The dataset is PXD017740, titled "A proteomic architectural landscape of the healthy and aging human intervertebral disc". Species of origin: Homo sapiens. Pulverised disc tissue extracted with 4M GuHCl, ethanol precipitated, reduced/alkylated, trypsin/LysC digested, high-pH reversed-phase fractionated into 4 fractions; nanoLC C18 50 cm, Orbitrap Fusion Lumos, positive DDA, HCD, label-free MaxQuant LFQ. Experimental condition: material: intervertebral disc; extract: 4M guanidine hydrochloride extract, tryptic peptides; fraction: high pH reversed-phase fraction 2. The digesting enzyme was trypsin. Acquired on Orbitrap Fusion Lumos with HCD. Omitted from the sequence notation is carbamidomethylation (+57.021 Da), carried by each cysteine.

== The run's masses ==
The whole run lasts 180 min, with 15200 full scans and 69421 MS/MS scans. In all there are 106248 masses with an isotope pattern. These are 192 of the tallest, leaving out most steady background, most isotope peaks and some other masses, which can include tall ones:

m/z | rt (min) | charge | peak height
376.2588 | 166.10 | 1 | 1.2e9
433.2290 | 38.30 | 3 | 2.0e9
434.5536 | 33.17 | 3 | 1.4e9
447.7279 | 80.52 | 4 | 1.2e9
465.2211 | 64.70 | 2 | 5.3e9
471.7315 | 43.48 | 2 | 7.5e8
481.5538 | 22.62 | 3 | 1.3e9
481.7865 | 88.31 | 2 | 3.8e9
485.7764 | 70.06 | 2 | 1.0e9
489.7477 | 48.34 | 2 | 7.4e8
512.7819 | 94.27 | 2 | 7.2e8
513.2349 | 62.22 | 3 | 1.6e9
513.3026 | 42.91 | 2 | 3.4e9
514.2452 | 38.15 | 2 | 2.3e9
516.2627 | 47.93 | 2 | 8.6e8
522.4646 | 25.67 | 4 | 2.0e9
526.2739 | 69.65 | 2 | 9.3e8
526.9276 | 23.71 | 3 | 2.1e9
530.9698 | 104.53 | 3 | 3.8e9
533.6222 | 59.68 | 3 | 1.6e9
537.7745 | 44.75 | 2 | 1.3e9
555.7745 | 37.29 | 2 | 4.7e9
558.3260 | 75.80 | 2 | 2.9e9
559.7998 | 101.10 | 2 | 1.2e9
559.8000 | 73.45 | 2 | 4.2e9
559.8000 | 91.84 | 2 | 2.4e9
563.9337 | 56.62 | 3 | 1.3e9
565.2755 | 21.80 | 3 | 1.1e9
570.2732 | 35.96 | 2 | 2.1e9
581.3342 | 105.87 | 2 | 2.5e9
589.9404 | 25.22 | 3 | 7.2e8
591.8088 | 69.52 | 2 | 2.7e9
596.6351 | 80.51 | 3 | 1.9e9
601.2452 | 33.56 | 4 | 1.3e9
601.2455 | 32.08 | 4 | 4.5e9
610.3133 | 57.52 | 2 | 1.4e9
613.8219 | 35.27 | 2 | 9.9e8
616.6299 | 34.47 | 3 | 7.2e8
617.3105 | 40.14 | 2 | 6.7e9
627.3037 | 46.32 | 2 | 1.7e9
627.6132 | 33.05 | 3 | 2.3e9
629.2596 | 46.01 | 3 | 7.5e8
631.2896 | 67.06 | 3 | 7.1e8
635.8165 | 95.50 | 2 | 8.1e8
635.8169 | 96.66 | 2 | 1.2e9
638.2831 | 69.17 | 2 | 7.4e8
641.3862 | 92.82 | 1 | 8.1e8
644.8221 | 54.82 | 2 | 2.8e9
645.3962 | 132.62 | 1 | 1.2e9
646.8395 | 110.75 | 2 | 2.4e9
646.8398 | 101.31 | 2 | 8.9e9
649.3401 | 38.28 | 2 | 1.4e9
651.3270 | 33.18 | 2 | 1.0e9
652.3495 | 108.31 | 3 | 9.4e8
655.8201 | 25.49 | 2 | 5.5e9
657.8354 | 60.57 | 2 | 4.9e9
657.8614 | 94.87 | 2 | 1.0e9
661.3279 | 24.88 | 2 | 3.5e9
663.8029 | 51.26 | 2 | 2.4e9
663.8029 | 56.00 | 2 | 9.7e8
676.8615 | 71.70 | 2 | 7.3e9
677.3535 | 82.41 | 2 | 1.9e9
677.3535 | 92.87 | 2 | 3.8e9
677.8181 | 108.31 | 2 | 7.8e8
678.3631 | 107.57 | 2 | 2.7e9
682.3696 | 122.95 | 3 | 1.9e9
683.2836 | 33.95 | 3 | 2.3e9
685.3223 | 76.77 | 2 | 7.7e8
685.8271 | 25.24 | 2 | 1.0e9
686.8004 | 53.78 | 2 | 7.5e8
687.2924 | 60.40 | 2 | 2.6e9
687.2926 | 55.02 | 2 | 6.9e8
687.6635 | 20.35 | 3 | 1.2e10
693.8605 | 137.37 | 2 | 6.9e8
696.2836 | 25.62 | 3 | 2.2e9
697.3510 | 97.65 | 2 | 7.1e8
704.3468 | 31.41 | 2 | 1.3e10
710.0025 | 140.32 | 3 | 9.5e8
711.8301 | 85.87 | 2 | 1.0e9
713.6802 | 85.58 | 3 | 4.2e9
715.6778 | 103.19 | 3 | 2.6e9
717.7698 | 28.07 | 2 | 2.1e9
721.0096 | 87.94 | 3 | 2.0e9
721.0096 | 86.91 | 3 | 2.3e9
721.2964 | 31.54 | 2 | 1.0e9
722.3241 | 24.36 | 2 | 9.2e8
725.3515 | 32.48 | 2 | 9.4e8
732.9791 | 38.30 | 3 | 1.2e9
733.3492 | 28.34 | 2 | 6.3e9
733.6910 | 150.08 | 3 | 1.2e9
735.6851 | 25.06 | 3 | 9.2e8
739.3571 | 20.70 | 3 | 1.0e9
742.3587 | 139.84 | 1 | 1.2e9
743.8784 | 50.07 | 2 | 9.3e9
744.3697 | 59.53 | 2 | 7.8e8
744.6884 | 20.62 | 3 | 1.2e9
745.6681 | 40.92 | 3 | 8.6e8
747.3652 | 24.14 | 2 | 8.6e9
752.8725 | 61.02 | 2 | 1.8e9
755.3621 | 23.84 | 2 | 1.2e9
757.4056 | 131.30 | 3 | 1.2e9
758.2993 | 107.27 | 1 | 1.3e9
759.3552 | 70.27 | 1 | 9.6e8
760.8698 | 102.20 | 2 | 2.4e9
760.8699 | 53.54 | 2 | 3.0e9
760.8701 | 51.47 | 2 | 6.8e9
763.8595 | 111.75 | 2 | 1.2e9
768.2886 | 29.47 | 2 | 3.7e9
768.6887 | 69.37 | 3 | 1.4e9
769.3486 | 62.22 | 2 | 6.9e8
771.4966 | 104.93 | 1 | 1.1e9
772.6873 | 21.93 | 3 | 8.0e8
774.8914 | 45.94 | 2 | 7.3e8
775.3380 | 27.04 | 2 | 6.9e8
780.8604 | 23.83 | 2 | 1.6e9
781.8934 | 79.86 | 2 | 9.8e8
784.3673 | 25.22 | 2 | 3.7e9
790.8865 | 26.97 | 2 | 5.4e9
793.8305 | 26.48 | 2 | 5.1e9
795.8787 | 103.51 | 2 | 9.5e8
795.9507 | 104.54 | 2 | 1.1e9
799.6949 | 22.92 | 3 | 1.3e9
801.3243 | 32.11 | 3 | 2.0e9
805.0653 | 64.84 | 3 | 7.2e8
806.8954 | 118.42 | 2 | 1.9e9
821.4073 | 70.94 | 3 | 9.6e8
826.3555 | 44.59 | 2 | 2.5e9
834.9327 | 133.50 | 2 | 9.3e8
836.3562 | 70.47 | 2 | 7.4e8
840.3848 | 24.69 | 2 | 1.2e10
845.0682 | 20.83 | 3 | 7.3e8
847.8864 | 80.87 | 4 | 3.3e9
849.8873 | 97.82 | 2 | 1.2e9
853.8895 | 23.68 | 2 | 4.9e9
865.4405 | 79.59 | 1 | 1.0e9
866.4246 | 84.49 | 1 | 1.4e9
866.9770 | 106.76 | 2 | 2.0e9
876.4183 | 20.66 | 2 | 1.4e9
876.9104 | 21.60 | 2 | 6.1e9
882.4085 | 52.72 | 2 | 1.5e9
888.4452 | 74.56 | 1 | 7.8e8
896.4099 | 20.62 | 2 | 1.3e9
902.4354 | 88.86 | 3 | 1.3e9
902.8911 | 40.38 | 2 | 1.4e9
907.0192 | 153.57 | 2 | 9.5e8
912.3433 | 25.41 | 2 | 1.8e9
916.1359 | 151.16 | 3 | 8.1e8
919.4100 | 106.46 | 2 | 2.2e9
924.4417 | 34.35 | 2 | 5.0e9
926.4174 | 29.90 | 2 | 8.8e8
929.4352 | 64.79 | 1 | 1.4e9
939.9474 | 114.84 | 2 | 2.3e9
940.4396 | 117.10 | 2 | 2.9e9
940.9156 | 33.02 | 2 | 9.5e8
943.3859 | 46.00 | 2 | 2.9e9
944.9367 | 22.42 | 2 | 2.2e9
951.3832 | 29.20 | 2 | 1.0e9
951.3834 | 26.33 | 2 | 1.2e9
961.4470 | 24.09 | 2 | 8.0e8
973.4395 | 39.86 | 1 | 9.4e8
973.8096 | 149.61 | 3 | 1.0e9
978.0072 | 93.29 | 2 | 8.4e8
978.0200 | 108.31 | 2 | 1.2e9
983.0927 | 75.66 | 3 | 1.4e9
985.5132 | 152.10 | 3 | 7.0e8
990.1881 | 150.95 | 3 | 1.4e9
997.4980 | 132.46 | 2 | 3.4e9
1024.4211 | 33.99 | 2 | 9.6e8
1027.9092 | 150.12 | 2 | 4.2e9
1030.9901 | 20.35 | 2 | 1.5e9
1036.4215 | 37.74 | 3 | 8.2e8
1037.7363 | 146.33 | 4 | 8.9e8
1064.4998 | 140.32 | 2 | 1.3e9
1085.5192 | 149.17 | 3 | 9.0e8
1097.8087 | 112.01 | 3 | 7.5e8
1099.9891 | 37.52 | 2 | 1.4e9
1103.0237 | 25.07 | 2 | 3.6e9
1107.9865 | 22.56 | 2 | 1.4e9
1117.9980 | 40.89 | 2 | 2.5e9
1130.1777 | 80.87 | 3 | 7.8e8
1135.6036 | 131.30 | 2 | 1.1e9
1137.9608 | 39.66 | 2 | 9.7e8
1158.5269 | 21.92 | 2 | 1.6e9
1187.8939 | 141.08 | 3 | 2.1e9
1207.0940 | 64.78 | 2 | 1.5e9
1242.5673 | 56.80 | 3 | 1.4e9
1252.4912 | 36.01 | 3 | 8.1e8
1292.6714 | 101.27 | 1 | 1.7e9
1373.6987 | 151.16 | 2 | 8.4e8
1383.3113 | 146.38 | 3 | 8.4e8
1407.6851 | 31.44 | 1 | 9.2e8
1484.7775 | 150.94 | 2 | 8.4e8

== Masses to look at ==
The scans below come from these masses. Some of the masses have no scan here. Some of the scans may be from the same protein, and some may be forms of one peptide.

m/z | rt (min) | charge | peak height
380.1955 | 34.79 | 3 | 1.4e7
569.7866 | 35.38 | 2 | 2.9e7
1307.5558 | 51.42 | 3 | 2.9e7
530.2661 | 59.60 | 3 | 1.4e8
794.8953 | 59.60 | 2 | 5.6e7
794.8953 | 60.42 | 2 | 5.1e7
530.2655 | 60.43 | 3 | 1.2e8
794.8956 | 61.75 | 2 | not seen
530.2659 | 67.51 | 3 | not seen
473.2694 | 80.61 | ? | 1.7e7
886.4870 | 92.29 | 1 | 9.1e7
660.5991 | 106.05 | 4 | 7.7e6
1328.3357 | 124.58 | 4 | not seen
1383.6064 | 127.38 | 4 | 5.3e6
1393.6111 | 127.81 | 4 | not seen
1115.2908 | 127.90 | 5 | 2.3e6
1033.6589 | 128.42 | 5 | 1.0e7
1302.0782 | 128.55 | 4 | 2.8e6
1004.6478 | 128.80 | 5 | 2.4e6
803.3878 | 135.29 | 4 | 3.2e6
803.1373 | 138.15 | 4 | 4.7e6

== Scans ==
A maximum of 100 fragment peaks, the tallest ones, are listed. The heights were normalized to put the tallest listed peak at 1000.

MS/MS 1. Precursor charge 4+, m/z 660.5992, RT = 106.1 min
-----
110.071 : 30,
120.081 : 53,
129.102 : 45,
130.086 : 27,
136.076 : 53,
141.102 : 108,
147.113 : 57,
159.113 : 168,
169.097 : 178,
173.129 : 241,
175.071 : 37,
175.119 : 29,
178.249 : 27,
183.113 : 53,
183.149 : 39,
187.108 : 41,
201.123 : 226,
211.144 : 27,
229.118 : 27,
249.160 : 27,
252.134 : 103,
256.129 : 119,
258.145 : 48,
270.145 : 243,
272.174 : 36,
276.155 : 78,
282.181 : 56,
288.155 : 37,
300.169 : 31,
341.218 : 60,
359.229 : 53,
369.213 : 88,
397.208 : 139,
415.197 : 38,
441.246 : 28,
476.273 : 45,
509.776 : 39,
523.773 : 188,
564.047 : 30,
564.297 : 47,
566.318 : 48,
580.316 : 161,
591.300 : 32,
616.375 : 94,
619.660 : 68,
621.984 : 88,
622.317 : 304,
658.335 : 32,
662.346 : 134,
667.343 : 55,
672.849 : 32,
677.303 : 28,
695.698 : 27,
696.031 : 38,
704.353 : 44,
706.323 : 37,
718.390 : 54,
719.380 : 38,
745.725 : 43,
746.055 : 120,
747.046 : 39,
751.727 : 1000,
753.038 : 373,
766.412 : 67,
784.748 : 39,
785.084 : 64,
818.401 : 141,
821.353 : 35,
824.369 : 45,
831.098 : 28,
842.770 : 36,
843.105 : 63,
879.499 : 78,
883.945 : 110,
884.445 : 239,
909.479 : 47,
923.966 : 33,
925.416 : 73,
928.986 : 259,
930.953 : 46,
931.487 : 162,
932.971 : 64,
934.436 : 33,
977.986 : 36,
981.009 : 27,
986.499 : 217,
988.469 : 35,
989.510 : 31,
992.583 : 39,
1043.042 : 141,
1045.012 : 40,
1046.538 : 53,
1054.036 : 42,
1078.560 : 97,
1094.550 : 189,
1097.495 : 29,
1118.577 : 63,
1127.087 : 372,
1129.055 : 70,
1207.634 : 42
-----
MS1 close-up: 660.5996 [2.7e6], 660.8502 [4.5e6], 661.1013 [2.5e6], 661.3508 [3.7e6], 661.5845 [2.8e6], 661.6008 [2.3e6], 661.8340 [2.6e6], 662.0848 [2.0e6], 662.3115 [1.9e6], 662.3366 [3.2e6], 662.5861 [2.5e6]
Peptide: ISSVPAIN(deam)NRLEHLYLNNNSIEK [probable, 95%] / ISSVPAINN(deam)RLEHLYLNNNSIEK [outside chance, 5%]
Peak labels (top candidate): 751.727 y19 3+, 1127.087 y19 2+, 928.986 y15 2+, 270.145 b3-H2O, 173.129 a2, 201.123 b2, 986.499 y16 2+, 1094.550 y9, 169.097 int(PA), 159.113 int(SV-CO), 931.487 y8, 1043.042 y17 2+, 818.401 y7, 397.208 int(PAIN(deam)), 141.102 int(PA-CO), 1078.560 y18 2+, 369.213 b4-H2O, 276.155 y2, 619.660 y15 3+, 785.084 y20 3+ isotope, 843.105 y22 3+ isotope, 1118.577 y19-NH3 2+, 147.113 y1, 282.181 int(PAI), 136.076 imm Y, 183.113 b2-H2O, 258.145 y2-H2O, 476.273 y4, 129.102 y1-H2O, 704.353 y6, 1207.634 y10, 187.108 int(SV), 784.748 y20 3+, 696.031 y17 3+ isotope, 719.380 y18 3+, 288.155 b3, 175.071 int(SS), 977.986 y16-NH3 2+, 842.770 y22 3+, 672.849 y11 2+, 110.071 imm H, 695.698 y17 3+, 130.086 y1-NH3, 229.118 int(IN(deam))

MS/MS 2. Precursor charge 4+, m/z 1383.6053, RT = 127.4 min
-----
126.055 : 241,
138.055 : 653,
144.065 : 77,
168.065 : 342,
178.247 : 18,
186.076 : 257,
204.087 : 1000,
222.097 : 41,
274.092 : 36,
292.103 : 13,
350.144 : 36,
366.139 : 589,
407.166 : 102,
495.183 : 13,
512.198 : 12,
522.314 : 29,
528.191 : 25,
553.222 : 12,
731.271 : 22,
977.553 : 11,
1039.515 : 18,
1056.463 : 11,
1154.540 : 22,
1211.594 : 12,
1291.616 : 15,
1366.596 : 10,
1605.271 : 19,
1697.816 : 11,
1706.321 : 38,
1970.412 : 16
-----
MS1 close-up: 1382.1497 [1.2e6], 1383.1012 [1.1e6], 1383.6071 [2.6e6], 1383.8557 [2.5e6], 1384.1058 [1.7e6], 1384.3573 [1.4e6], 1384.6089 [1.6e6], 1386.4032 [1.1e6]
Peptide: unknown

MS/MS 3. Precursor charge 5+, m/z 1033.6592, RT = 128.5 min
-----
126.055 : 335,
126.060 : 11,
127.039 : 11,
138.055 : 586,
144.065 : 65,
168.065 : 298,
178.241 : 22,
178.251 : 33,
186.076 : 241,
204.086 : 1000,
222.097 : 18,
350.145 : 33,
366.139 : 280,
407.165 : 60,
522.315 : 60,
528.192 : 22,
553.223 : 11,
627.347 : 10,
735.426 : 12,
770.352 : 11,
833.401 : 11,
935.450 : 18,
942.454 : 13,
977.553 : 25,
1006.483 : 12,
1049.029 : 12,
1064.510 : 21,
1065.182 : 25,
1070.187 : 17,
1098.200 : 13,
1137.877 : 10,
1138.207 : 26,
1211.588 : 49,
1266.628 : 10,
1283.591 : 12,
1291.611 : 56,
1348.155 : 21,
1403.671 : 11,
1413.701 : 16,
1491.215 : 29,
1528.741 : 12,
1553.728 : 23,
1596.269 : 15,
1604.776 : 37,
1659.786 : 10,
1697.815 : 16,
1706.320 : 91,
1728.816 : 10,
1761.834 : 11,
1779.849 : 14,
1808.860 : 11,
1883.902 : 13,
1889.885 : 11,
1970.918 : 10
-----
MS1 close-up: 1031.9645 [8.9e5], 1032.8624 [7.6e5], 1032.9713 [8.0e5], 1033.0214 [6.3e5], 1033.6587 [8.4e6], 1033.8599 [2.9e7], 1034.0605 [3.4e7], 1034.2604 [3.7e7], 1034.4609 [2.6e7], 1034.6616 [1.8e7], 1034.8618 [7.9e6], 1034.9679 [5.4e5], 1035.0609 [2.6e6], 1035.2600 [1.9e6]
Peptide: INGTQICPNDLVAFHDFSSDLENVPHLR carrying about 1956 Da of N-glycan of unsettled composition [probable, 90%]
Peak labels: 204.086 HexNAc oxonium, 138.055 HexNAc fragment oxonium, 168.065 HexNAc-2H2O oxonium, 366.139 HexHexNAc oxonium, 186.076 HexNAc-H2O oxonium, 1706.320 Y1 2+, 144.065 HexNAc fragment oxonium, 522.315 y4, 1291.611 y22 2+, 1211.588 y21 2+, 1604.776 Y0 2+, 1491.215 y26 2+, 1138.207 Y1 3+ isotope, 977.553 y8, 528.192 Hex2HexNAc oxonium, 1348.155 y23 2+, 1070.187 Y0 3+, 1413.701 y12, 942.454 y16 2+, 1883.902 y16, 735.426 y6, 1528.741 y13, 1403.671 y24-NH3 2+, 770.352 b7-NH3, 833.401 y14 2+, 1266.628 y11, 1137.877 Y1 3+, 627.347 b6

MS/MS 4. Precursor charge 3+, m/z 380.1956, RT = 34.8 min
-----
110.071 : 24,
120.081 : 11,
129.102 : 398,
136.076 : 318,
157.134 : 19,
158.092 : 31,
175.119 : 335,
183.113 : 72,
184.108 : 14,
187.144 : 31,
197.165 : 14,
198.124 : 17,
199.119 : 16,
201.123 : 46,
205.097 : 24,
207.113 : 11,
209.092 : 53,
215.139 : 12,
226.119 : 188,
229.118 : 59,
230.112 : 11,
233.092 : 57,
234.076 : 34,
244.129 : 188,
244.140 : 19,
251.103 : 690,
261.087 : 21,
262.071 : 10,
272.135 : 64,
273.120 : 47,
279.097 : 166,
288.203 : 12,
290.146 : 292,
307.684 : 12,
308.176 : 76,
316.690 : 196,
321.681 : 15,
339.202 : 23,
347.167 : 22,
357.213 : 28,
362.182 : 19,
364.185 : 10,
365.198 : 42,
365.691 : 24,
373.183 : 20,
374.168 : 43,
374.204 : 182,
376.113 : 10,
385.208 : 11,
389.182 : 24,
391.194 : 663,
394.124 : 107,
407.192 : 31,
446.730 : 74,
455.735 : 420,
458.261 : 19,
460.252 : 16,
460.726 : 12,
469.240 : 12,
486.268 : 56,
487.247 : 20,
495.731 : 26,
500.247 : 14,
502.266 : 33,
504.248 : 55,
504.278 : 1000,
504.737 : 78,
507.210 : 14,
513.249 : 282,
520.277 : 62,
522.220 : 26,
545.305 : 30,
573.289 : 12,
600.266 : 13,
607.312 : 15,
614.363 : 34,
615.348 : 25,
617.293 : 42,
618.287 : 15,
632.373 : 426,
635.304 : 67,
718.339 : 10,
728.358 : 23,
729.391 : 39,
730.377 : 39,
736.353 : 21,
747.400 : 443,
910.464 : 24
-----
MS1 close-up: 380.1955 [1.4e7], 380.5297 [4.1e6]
Peptide: LN(deam)YN(deam)KLTDR [secure, 99%]
Peak labels: 504.278 y4, 251.103 int(N(deam)Y-CO), 391.194 y3, 747.400 y6, 632.373 y5, 455.735 y7 2+, 175.119 y1, 136.076 imm Y, 290.146 y2, 513.249 y8 2+, 316.690 y5 2+, 244.129 y4-NH3 2+, 374.204 y6 2+, 279.097 int(N(deam)Y), 394.124 int(N(deam)YN(deam)), 504.737 y8-NH3 2+, 308.176 y5-NH3 2+, 446.730 y7-H2O 2+, 635.304 b5, 272.135 y2-H2O, 520.277 int(YN(deam)KL), 229.118 b2, 486.268 y4-H2O, 504.248 y8-H2O 2+, 273.120 y2-NH3, 201.123 a2, 374.168 b3-H2O, 365.198 y6-H2O 2+, 617.293 b5-H2O, 730.377 b6-H2O, 729.391 y6-H2O, 614.363 y5-H2O, 187.144 int(LT-CO), 158.092 y1-NH3, 407.192 int(YN(deam)K), 357.213 int(N(deam)KL), 522.220 int(N(deam)YN(deam)K), 615.348 y5-NH3, 365.691 b6-H2O 2+, 910.464 y7, 373.183 y3-H2O, 487.247 y4-NH3, 458.261 int(N(deam)KLT), 607.312 a5, 507.210 b4, 215.139 int(LT), 307.684 y5-H2O 2+, 364.185 a3

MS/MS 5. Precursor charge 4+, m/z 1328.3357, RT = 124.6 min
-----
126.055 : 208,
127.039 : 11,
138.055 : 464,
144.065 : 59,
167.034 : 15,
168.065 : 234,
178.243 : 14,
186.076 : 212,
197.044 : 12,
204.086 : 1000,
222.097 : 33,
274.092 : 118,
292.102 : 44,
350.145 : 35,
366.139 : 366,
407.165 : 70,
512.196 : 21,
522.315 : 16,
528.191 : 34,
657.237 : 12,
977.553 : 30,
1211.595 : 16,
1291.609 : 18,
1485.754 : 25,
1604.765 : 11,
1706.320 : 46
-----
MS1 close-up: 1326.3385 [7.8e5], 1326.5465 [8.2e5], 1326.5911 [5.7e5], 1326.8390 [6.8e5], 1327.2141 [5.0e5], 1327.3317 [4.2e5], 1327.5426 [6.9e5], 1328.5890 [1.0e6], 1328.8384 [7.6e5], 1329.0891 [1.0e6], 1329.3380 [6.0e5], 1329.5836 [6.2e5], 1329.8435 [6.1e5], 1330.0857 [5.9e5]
Peptide: unknown

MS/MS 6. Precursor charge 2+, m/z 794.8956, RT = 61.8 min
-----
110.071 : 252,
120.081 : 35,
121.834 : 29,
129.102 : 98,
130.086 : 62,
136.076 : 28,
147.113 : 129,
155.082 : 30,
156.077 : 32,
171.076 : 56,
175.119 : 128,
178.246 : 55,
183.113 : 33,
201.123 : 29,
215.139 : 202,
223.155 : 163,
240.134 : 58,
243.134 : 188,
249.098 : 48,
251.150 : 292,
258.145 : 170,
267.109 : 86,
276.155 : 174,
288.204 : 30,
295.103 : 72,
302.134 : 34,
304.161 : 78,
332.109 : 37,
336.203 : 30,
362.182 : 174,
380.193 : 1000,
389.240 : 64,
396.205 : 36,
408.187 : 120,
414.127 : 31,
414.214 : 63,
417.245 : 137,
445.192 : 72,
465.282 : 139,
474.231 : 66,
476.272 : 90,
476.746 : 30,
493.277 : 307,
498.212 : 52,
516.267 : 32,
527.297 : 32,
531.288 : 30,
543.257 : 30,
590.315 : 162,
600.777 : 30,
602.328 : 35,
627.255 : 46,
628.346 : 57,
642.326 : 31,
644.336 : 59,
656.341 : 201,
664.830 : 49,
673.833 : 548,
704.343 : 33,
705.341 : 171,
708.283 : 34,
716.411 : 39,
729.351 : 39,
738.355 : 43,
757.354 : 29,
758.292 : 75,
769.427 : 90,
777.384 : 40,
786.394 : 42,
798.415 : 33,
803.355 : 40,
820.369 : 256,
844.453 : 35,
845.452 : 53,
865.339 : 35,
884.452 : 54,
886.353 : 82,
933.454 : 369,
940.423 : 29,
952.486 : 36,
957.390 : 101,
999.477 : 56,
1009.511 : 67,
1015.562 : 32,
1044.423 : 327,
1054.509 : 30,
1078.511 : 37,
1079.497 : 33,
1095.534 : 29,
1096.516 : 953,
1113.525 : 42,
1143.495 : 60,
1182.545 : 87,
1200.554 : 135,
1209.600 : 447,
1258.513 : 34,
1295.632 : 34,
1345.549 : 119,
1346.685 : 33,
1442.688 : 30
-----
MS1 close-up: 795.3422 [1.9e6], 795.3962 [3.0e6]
Relative to scan 1, this peptide measures about 1050.59 Da lighter. The peaks in common include scan 1's y1, y2 and y4.
Peptide: LEHLYLN(deam)N(deam)NSIEK [secure, 99%]
Peak labels: 380.193 b3, 1096.516 y9, 673.833 y11 2+, 1209.600 y10, 933.454 y8, 493.277 b4, 251.150 int(HL), 820.369 y7, 110.071 imm H, 215.139 a2, 656.341 b5, 243.134 b2, 276.155 y2, 362.182 b3-H2O, 705.341 y6, 258.145 y2-H2O, 223.155 int(HL-CO), 590.315 y5, 465.282 a4, 1200.554 b10, 147.113 y1, 129.102 y1-H2O, 769.427 b6, 476.272 y4, 1182.545 b10-H2O, 267.109 int(EH), 389.240 y3, 414.214 int(HLY), 130.086 y1-NH3, 628.346 a5, 999.477 b8, 884.452 b7, 664.830 y11-H2O 2+, 249.098 int(EH-H2O), 738.355 y12 2+, 1113.525 b9, 729.351 y12-H2O 2+, 1078.511 y9-H2O, 1295.632 b11-H2O, 183.113 int(SI-H2O), 1079.497 y9-NH3, 527.297 int(HLYL), 600.777 b10 2+, 543.257 int(EHLY), 1442.688 b12, 201.123 int(SI), 136.076 imm Y

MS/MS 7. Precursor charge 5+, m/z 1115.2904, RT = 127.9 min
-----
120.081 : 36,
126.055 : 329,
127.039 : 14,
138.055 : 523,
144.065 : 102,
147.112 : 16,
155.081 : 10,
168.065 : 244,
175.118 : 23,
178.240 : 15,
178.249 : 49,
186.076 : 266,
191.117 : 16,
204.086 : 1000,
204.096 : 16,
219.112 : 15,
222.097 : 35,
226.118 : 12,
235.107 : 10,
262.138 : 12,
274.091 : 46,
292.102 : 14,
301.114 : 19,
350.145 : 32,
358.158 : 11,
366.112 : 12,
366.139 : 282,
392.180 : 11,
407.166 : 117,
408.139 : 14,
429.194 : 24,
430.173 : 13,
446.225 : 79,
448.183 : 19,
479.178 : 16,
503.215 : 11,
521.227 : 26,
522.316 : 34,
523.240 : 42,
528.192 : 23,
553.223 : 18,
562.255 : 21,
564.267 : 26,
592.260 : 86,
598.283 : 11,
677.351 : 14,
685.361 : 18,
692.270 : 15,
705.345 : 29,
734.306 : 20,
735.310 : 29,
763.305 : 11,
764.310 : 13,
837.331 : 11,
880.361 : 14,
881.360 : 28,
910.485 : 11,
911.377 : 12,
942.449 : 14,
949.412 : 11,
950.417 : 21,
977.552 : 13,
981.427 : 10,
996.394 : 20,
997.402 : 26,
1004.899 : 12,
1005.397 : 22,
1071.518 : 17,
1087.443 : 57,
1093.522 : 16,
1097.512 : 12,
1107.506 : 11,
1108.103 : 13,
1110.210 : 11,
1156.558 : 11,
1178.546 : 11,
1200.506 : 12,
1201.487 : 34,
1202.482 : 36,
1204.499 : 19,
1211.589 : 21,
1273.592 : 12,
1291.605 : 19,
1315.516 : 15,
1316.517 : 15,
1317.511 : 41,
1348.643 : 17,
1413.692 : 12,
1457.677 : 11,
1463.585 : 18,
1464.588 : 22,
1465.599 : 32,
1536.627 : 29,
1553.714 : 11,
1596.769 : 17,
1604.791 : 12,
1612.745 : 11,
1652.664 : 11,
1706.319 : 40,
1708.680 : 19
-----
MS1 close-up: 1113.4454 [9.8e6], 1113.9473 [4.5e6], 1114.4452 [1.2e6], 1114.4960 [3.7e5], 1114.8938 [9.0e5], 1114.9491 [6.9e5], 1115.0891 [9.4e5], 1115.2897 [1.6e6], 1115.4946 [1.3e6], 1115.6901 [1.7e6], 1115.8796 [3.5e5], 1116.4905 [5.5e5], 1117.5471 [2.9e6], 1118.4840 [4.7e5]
Peptide: INGTQICPNDLVAFHDFSSDLENVPHLR with an N-glycan of about 2362 Da, composition not settled, taking the precursor as the M+2 isotope peak [probable, 90%]
Peak labels: 204.086 HexNAc oxonium, 138.055 HexNAc fragment oxonium, 366.139 HexHexNAc oxonium, 186.076 HexNAc-H2O oxonium, 168.065 HexNAc-2H2O oxonium, 144.065 HexNAc fragment oxonium, 1706.319 Y1 2+, 120.081 imm F, 522.316 y4, 175.118 y1, 528.192 Hex2HexNAc oxonium, 1211.589 y21 2+, 1291.605 y22 2+, 191.117 int(AF-CO), 219.112 int(AF), 942.449 y16 2+, 977.552 y8, 1604.791 Y0 2+, 1413.692 y12, 1107.506 b20-H2O 2+, 358.158 int(DLE), 235.107 int(FS)

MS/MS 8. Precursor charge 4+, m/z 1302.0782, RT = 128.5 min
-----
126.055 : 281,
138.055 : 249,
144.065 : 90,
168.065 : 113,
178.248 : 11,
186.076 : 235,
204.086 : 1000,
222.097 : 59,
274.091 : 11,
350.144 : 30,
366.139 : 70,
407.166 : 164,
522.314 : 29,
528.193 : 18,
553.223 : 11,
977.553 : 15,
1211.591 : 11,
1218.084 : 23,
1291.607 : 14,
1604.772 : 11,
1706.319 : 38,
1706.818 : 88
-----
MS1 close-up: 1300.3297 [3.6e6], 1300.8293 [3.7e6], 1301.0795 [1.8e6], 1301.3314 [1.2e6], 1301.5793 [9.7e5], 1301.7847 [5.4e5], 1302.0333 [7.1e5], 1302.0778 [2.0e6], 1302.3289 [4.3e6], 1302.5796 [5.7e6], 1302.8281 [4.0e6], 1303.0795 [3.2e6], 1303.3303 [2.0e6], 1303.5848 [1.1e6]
Peptide: no confident match

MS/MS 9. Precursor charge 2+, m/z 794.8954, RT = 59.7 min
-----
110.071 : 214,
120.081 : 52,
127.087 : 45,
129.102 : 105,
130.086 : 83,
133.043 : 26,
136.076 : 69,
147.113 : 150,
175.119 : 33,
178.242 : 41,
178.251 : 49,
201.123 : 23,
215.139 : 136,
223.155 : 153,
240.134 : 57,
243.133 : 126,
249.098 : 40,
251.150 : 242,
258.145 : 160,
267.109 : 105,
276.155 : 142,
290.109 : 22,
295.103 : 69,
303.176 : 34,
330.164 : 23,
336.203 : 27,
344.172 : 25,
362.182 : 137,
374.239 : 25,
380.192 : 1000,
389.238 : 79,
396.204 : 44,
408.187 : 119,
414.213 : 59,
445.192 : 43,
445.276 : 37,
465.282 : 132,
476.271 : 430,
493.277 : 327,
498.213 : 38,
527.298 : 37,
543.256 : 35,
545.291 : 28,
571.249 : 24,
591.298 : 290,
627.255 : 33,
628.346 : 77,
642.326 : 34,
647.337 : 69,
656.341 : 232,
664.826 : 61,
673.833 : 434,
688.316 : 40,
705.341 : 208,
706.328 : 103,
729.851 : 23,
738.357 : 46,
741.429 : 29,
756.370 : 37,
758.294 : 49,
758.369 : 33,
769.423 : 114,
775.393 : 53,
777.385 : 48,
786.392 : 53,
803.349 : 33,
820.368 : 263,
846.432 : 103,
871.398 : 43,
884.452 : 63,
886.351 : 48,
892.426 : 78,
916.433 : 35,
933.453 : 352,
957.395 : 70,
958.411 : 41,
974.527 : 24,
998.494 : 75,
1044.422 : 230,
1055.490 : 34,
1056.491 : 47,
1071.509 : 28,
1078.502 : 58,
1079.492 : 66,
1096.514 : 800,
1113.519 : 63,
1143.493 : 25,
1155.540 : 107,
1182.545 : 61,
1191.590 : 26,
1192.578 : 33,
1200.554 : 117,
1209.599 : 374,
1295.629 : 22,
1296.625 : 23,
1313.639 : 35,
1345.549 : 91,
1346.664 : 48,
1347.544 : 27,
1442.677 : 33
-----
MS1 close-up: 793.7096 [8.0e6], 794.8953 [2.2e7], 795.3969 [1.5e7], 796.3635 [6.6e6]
Same precursor as scan 6, but 2 min earlier. A modification may sit on another residue here, which would move the fragments between the two sites. The peaks in common include that scan's y4, y6, y7, y8, y9, y10, y11 2+ and y12 2+.
Peptide: LEHLYLN(deam)NN(deam)SIEK [probable, 95%]
Peak labels: 380.192 b3, 1096.514 y9, 673.833 y11 2+, 476.271 y4, 1209.599 y10, 933.453 y8, 493.277 b4, 591.298 y5, 820.368 y7, 251.150 int(HL), 656.341 b5, 110.071 imm H, 705.341 y6, 258.145 y2-H2O, 223.155 int(HL-CO), 147.113 y1, 276.155 y2, 362.182 b3-H2O, 215.139 a2, 465.282 a4, 243.133 b2, 1200.554 b10, 769.423 b6, 267.109 int(EH), 129.102 y1-H2O, 130.086 y1-NH3, 389.238 y3, 628.346 a5, 998.494 b8, 136.076 imm Y, 1079.492 y9-NH3, 1113.519 b9, 884.452 b7, 1182.545 b10-H2O, 664.826 y11-H2O 2+, 414.213 int(HLY), 1078.502 y9-H2O, 1346.664 y11, 738.357 y12 2+, 445.192 int(N(deam)SIE), 688.316 y6-NH3, 249.098 int(EH-H2O), 527.298 int(HLYL), 1313.639 b11, 543.256 int(EHLY), 916.433 y8-NH3, 1442.677 b12, 1192.578 y10-NH3, 741.429 a6, 1191.590 y10-H2O, 344.172 y6-H2O 2+, 1296.625 b11-H2O isotope, 330.164 int(SIE), 201.123 int(SI), 1295.629 b11-H2O

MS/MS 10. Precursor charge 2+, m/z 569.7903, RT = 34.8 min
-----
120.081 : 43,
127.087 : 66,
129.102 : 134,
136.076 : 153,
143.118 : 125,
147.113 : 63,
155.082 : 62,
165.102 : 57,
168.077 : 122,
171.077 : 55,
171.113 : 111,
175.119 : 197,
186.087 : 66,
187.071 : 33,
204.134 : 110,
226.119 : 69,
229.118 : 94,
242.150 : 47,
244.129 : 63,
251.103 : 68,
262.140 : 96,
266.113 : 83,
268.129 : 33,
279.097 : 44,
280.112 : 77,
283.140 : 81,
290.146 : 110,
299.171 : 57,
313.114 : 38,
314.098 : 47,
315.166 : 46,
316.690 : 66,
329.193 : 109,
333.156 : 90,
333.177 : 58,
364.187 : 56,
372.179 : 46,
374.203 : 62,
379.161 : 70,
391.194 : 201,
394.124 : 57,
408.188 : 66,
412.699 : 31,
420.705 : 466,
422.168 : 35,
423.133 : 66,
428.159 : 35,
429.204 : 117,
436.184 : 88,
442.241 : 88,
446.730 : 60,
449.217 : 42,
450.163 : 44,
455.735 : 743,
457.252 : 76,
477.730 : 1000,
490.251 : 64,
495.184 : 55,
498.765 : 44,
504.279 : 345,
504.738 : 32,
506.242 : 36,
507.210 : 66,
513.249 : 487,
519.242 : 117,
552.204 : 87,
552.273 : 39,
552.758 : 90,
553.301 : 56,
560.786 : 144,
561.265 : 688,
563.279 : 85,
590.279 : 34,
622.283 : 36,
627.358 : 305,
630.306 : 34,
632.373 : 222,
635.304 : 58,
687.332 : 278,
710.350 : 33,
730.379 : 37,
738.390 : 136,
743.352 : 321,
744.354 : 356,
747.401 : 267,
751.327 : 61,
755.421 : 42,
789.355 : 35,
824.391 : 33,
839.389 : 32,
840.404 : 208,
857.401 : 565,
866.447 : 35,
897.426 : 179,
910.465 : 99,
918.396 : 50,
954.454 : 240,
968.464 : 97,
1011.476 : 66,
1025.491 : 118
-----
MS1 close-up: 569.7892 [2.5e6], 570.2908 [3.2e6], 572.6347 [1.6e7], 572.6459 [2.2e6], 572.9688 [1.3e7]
The same neutral mass as scan 4, at another charge and at about the same time. Shared peaks include that scan's y4, y5, y5 2+, y6, y6 2+, y7, y7 2+ and y8 2+.
Peptide: LN(deam)YN(deam)KLTDR [secure, 99%]
Peak labels: 455.735 y7 2+, 513.249 y8 2+, 504.279 y4, 747.401 y6, 632.373 y5, 391.194 y3, 175.119 y1, 136.076 imm Y, 560.786 p-H2O 2+, 1025.491 y8, 290.146 y2, 910.465 y7, 229.118 b2, 507.210 b4, 316.690 y5 2+, 244.129 y4-NH3 2+, 374.203 y6 2+, 446.730 y7-H2O 2+, 635.304 b5, 394.124 int(N(deam)YN(deam)), 364.187 a3, 730.379 b6-H2O, 504.738 y8-NH3 2+

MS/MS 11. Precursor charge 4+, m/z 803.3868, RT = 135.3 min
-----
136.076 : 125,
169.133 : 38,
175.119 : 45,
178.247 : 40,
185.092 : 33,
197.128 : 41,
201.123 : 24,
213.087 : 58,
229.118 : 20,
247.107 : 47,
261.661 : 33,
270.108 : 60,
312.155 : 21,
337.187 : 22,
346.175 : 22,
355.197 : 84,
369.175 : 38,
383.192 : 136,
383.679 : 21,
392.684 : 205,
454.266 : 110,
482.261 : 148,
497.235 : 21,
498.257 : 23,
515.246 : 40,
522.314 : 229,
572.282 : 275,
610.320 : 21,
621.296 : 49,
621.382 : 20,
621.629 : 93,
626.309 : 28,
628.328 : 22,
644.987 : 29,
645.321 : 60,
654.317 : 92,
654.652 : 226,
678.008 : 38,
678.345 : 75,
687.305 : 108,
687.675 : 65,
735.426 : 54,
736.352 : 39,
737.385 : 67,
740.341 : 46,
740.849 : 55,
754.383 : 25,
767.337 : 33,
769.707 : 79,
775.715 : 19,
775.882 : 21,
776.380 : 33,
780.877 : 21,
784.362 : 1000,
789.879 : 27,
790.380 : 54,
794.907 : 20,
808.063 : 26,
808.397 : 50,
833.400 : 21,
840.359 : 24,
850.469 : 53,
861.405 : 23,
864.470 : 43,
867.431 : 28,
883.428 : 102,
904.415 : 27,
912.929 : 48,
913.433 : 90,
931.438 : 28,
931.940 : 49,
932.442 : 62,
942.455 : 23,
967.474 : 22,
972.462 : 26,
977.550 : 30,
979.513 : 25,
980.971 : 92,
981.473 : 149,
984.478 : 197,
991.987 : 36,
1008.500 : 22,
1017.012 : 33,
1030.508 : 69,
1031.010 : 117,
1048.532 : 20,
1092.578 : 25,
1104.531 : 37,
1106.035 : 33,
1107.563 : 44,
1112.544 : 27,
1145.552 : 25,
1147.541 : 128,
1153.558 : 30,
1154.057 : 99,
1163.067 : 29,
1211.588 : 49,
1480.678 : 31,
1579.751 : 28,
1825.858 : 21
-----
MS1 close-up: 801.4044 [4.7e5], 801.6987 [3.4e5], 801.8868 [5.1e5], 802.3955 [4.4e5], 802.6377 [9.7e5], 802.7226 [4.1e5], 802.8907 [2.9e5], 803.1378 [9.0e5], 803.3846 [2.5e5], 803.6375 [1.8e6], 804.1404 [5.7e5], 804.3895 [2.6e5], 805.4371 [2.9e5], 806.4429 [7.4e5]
Peptide: IN(deam)GTQICPNDLVAFHDFSSDLENVPHLR isolated at M+1 [probable, 90%]
Peak labels: 522.314 y4, 1154.057 y20-H2O 2+, 735.426 y6, 808.397 y21 3+ isotope, 1211.588 y21 2+, 175.119 y1, 864.470 y7, 515.246 b5, 369.175 b4-H2O, 991.987 y17 2+, 1106.035 y19 2+, 261.661 y4 2+, 977.550 y8, 1163.067 y20 2+, 808.063 y21 3+, 1092.578 y9, 201.123 a2, 861.405 y22 3+, 942.455 y16 2+, 628.328 b6, 610.320 b6-H2O, 497.235 b5-H2O, 833.400 y14 2+, 1048.532 y18 2+, 621.382 y5, 229.118 b2, 775.715 y20 3+

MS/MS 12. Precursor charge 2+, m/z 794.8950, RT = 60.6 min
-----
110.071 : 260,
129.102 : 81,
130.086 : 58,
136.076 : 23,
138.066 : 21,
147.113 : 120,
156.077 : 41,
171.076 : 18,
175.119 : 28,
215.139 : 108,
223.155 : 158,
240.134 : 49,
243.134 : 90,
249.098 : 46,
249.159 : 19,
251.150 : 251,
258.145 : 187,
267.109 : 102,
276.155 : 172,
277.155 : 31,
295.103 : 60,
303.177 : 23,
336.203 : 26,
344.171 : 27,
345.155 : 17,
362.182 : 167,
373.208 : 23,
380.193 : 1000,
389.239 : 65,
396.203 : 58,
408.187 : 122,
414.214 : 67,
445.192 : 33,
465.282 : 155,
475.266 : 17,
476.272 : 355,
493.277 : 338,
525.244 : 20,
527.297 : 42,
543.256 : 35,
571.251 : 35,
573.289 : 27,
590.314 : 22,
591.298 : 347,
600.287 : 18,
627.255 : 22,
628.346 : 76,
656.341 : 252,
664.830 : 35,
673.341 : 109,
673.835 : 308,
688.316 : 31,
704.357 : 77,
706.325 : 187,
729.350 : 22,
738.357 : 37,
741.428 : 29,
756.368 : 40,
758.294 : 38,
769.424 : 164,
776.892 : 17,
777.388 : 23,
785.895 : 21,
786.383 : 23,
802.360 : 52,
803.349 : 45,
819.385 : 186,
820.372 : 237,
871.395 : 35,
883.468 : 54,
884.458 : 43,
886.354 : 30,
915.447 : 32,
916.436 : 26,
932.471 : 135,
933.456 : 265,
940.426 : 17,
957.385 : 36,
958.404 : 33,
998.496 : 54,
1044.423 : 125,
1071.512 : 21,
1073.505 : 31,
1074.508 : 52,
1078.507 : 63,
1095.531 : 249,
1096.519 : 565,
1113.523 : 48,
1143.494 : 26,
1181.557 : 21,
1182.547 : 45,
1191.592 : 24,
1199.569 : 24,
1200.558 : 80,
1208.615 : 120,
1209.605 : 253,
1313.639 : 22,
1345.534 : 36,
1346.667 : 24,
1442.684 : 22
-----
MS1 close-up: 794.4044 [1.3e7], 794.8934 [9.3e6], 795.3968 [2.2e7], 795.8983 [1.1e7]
The same precursor as scan 9. A modification may sit on another residue here, which would move the fragments between the two sites. The peaks in common include scan 9's y5, y7, y8, y9, y10, y11, y11 2+ and y12 2+.
Peptide: LEHLYLNN(deam)N(deam)SIEK [secure, 99%]
Peak labels: 380.193 b3, 1096.519 y9, 476.272 y4, 591.298 y5, 493.277 b4, 673.835 y11 2+, 933.456 y8, 110.071 imm H, 1209.605 y10, 656.341 b5, 251.150 int(HL), 820.372 y7, 706.325 y6, 258.145 y2-H2O, 276.155 y2, 362.182 b3-H2O, 769.424 b6, 223.155 int(HL-CO), 465.282 a4, 147.113 y1, 215.139 a2, 267.109 int(EH), 243.134 b2, 129.102 y1-H2O, 1200.558 b10, 628.346 a5, 414.214 int(HLY), 389.239 y3, 1078.507 y9-H2O, 130.086 y1-NH3, 883.468 b7, 998.496 b8, 802.360 y7-H2O, 1113.523 b9, 249.098 int(EH-H2O), 803.349 y7-NH3, 1182.547 b10-H2O, 527.297 int(HLYL), 738.357 y12 2+, 664.830 y11-H2O 2+, 543.256 int(EHLY), 445.192 int(N(deam)SIE), 915.447 y8-H2O, 688.316 y6-H2O, 277.155 int(LY), 741.428 a6, 573.289 y5-H2O, 916.436 y8-NH3, 1346.667 y11, 1191.592 y10-H2O, 136.076 imm Y, 786.383 p-NH3 2+, 729.350 y12-H2O 2+, 1313.639 b11, 1442.684 b12, 785.895 p-H2O 2+, 249.159 int(LY-CO), 345.155 y6-NH3 2+, 475.266 b4-H2O

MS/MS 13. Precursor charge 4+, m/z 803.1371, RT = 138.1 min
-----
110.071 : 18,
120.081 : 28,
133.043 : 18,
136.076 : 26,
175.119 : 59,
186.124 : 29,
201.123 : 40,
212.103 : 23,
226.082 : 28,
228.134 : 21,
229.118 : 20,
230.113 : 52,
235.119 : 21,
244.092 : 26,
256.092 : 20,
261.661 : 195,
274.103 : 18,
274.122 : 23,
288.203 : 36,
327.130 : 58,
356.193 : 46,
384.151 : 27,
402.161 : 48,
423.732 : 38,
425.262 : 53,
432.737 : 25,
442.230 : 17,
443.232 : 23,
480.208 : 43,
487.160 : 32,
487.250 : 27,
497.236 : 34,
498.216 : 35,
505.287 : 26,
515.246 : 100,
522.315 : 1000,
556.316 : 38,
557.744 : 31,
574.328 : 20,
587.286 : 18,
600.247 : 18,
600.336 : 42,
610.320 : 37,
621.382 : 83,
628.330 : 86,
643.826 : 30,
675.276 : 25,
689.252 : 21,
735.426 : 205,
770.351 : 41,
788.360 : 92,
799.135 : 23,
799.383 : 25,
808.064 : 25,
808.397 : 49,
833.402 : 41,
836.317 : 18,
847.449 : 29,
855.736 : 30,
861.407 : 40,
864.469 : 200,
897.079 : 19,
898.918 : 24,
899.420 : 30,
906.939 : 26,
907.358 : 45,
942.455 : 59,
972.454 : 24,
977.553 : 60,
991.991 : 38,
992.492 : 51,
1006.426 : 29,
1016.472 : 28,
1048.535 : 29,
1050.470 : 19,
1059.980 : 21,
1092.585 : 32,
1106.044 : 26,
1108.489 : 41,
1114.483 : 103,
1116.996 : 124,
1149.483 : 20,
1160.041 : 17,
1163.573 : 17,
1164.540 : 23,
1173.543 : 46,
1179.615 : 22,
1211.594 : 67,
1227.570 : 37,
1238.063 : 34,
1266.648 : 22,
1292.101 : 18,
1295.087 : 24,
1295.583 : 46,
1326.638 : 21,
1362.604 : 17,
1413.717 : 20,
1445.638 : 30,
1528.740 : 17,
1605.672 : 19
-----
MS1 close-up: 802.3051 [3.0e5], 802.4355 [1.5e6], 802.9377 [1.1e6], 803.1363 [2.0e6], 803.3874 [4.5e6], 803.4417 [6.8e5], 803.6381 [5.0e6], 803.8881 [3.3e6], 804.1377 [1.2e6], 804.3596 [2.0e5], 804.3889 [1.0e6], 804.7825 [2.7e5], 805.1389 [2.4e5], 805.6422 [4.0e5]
Peptide: IN(deam)GTQICPNDLVAFHDFSSDLENVPHLR [probable, 90%] / INGTQ(deam)ICPNDLVAFHDFSSDLENVPHLR [outside chance, 5%]
Peak labels (top candidate): 522.315 y4, 735.426 y6, 864.469 y7, 261.661 y4 2+, 1116.996 b20 2+, 1114.483 b10, 515.246 b5, 788.360 b7, 628.330 b6, 621.382 y5, 1211.594 y21 2+, 977.553 y8, 942.455 y16 2+, 175.119 y1, 327.130 int(PND), 425.262 y3, 230.113 int(TQ), 992.492 y17 2+ isotope, 808.397 y21 3+ isotope, 402.161 int(N(deam)GTQ), 1295.583 b23 2+ isotope, 1173.543 b21 2+, 600.336 a6, 1108.489 b20-NH3 2+, 833.402 y14 2+, 770.351 b7-H2O, 861.407 y22 3+, 201.123 a2, 423.732 y7-H2O 2+, 991.991 y17 2+, 1227.570 b11, 610.320 b6-H2O, 288.203 y2, 498.216 b5-NH3, 1238.063 b22 2+, 497.236 b5-H2O, 487.160 int(CPND), 1092.585 y9, 899.420 b16 2+ isotope, 1048.535 y18 2+, 847.449 y7-NH3, 226.082 int(EN-H2O), 120.081 imm F, 487.250 a5, 906.939 y15 2+, 1106.044 y19 2+, 505.287 y4-NH3, 244.092 int(EN), 432.737 y7 2+, 808.064 y21 3+, 1295.087 b23 2+, 898.918 b16 2+, 972.454 b17 2+, 1164.540 b21-H2O 2+, 212.103 int(PN), 274.122 int(IC), 1179.615 y10, 1266.648 y11, 235.119 int(PH), 1326.638 b12, 256.092 int(N(deam)GT-H2O), 1413.717 y12, 229.118 b2, 1050.470 b19-H2O 2+, 274.103 int(N(deam)GT), 133.043 imm C(cam), 110.071 imm H, 1528.740 y13, 442.230 int(NDLV)

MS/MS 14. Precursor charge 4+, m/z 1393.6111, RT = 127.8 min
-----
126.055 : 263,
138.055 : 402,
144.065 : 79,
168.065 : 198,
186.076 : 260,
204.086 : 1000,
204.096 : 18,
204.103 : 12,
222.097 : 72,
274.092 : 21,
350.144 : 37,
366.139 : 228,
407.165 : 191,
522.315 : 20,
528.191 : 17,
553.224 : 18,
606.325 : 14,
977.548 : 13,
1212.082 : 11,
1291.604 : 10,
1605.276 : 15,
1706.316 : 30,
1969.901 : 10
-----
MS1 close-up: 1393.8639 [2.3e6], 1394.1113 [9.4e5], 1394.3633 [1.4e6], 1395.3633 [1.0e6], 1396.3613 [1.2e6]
Peptide: no peptide assigned

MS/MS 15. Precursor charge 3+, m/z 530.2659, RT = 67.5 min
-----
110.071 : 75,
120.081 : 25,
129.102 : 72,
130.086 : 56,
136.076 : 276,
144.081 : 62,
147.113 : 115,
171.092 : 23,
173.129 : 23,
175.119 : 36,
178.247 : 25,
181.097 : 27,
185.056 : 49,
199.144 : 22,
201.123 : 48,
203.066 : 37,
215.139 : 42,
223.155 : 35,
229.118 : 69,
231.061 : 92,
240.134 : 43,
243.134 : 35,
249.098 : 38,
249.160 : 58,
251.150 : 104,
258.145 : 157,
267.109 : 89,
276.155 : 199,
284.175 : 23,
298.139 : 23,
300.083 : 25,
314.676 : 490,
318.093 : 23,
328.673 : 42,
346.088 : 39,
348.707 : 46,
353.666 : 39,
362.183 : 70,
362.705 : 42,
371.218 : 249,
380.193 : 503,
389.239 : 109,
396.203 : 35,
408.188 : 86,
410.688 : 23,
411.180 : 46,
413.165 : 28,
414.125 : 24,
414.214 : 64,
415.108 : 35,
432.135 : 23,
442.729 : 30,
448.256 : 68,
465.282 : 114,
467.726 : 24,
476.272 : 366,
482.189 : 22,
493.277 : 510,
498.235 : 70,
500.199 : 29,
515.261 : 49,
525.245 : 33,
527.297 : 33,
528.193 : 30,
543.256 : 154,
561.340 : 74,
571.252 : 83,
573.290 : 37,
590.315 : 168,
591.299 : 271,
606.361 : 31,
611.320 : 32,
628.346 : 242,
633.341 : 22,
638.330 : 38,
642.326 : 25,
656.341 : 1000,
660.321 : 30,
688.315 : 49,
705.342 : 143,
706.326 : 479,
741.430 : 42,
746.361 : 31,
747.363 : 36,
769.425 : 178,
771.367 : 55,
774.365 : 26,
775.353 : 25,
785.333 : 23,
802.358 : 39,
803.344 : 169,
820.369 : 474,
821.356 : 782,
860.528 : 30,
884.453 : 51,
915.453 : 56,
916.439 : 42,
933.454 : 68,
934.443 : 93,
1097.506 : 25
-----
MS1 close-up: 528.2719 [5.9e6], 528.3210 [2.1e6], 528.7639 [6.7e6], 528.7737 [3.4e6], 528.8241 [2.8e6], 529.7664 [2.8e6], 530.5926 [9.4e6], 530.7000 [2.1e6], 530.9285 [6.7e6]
Same neutral mass as scan 9, at another charge, but 8 min later. The peaks in common include that scan's y1, y2, y3, y4, y5, y6, y7 and y8.
Peptide: LEHLYLN(deam)NN(deam)SIEK [favoured, 80%] / LEHLYLN(deam)N(deam)NSIEK [outside chance, 10%]
Peak labels (top candidate): 656.341 b5, 493.277 b4, 380.193 b3, 820.369 y7, 476.272 y4, 136.076 imm Y, 591.299 y5, 628.346 a5, 276.155 y2, 769.425 b6, 803.344 y7-NH3, 258.145 y2-H2O, 543.256 int(EHLY), 705.342 y6, 147.113 y1, 465.282 a4, 389.239 y3, 251.150 int(HL), 267.109 int(EH), 110.071 imm H, 129.102 y1-H2O, 362.183 b3-H2O, 229.118 int(LN(deam)), 933.454 y8, 414.214 int(HLY), 130.086 y1-NH3, 884.453 b7, 185.056 int(N(deam)S-H2O), 688.315 y6-NH3, 201.123 int(SI), 328.673 b5 2+, 741.430 a6, 215.139 a2, 802.358 y7-H2O, 638.330 b5-H2O, 249.098 int(EH-H2O), 573.290 y5-H2O, 203.066 int(N(deam)S), 223.155 int(HL-CO), 243.134 b2, 527.297 int(HLYL), 442.729 b7 2+, 410.688 y7 2+, 173.129 int(SI-CO), 432.135 int(N(deam)NN(deam)S)

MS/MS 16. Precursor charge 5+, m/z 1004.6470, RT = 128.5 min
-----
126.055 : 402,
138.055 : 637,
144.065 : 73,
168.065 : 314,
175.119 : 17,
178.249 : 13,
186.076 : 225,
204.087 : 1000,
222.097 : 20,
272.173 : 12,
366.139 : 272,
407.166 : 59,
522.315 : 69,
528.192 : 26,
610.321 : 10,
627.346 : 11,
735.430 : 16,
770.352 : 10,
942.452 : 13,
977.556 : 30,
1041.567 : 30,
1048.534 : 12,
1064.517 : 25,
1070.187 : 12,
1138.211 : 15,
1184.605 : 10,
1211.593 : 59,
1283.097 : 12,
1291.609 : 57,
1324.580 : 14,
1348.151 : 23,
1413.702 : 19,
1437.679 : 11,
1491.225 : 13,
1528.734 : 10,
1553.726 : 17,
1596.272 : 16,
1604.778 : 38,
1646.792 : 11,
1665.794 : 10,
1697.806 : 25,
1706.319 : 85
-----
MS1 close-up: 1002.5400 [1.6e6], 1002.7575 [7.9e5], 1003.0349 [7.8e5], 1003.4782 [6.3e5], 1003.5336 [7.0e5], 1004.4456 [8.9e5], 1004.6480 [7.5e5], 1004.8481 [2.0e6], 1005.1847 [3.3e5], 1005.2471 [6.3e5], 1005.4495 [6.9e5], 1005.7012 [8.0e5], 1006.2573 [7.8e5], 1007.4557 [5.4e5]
Peptide: INGTQICPNDLVAFHDFSSDLENVPHLR plus an N-glycan near 1810 Da; its composition is open, taking the precursor as the M+1 isotope peak [probable, 90%]
Peak labels: 204.087 HexNAc oxonium, 138.055 HexNAc fragment oxonium, 168.065 HexNAc-2H2O oxonium, 366.139 HexHexNAc oxonium, 186.076 HexNAc-H2O oxonium, 1706.319 Y1 2+, 144.065 HexNAc fragment oxonium, 522.315 y4, 1211.593 y21 2+, 1291.609 y22 2+, 1604.778 Y0 2+, 977.556 y8, 528.192 Hex2HexNAc oxonium, 1348.151 y23 2+, 1413.702 y12, 175.119 y1, 735.430 y6, 942.452 y16 2+, 1491.225 y26 2+, 1283.097 y22-NH3 2+, 1070.187 Y0 3+, 1048.534 y18 2+, 627.346 b6, 610.321 b6-NH3, 1665.794 y14, 770.352 b7-NH3, 1528.734 y13

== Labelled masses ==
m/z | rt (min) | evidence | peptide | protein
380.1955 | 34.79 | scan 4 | LN(deam)YN(deam)KLTDR | PRELP
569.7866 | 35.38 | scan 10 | LN(deam)YN(deam)KLTDR | PRELP
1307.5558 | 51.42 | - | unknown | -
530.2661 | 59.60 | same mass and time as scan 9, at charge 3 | LEHLYLN(deam)NN(deam)SIEK | PRELP
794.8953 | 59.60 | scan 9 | LEHLYLN(deam)NN(deam)SIEK | PRELP
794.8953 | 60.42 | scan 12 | LEHLYLNN(deam)N(deam)SIEK | PRELP
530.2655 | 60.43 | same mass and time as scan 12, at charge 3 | LEHLYLNN(deam)N(deam)SIEK | PRELP
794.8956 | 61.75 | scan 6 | LEHLYLN(deam)N(deam)NSIEK | PRELP
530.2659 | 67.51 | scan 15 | LEHLYLN(deam)NN(deam)SIEK (site uncertain) | PRELP
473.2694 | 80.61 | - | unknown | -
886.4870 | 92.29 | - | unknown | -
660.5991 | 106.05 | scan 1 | ISSVPAIN(deam)NRLEHLYLNNNSIEK (site uncertain) | PRELP
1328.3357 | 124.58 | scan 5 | unknown | -
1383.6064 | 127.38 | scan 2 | unknown | -
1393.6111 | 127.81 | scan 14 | unknown | -
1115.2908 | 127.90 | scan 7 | INGTQICPNDLVAFHDFSSDLENVPHLR with an N-glycan of about 2362 Da, composition not settled, taking the precursor as the M+2 isotope peak | PRELP
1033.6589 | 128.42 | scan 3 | INGTQICPNDLVAFHDFSSDLENVPHLR with an N-glycan of about 1956 Da, composition not settled | PRELP
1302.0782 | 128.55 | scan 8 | unknown | -
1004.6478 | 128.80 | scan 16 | INGTQICPNDLVAFHDFSSDLENVPHLR, glycosylated (about 1810 Da of glycan, composition uncertain), taking the precursor as the M+1 isotope peak | PRELP
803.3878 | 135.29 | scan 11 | IN(deam)GTQICPNDLVAFHDFSSDLENVPHLR isolated at M+1 | PRELP
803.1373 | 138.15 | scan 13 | IN(deam)GTQICPNDLVAFHDFSSDLENVPHLR (site uncertain) | PRELP

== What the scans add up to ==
- Scans 1, 3, 4, 6, 7, 9, 10, 11, 12, 13, 15 and 16: 4 peptides of Prolargin (PRELP, P51888). These scans cover residues 273-281 and 303-353 of its 382 residues.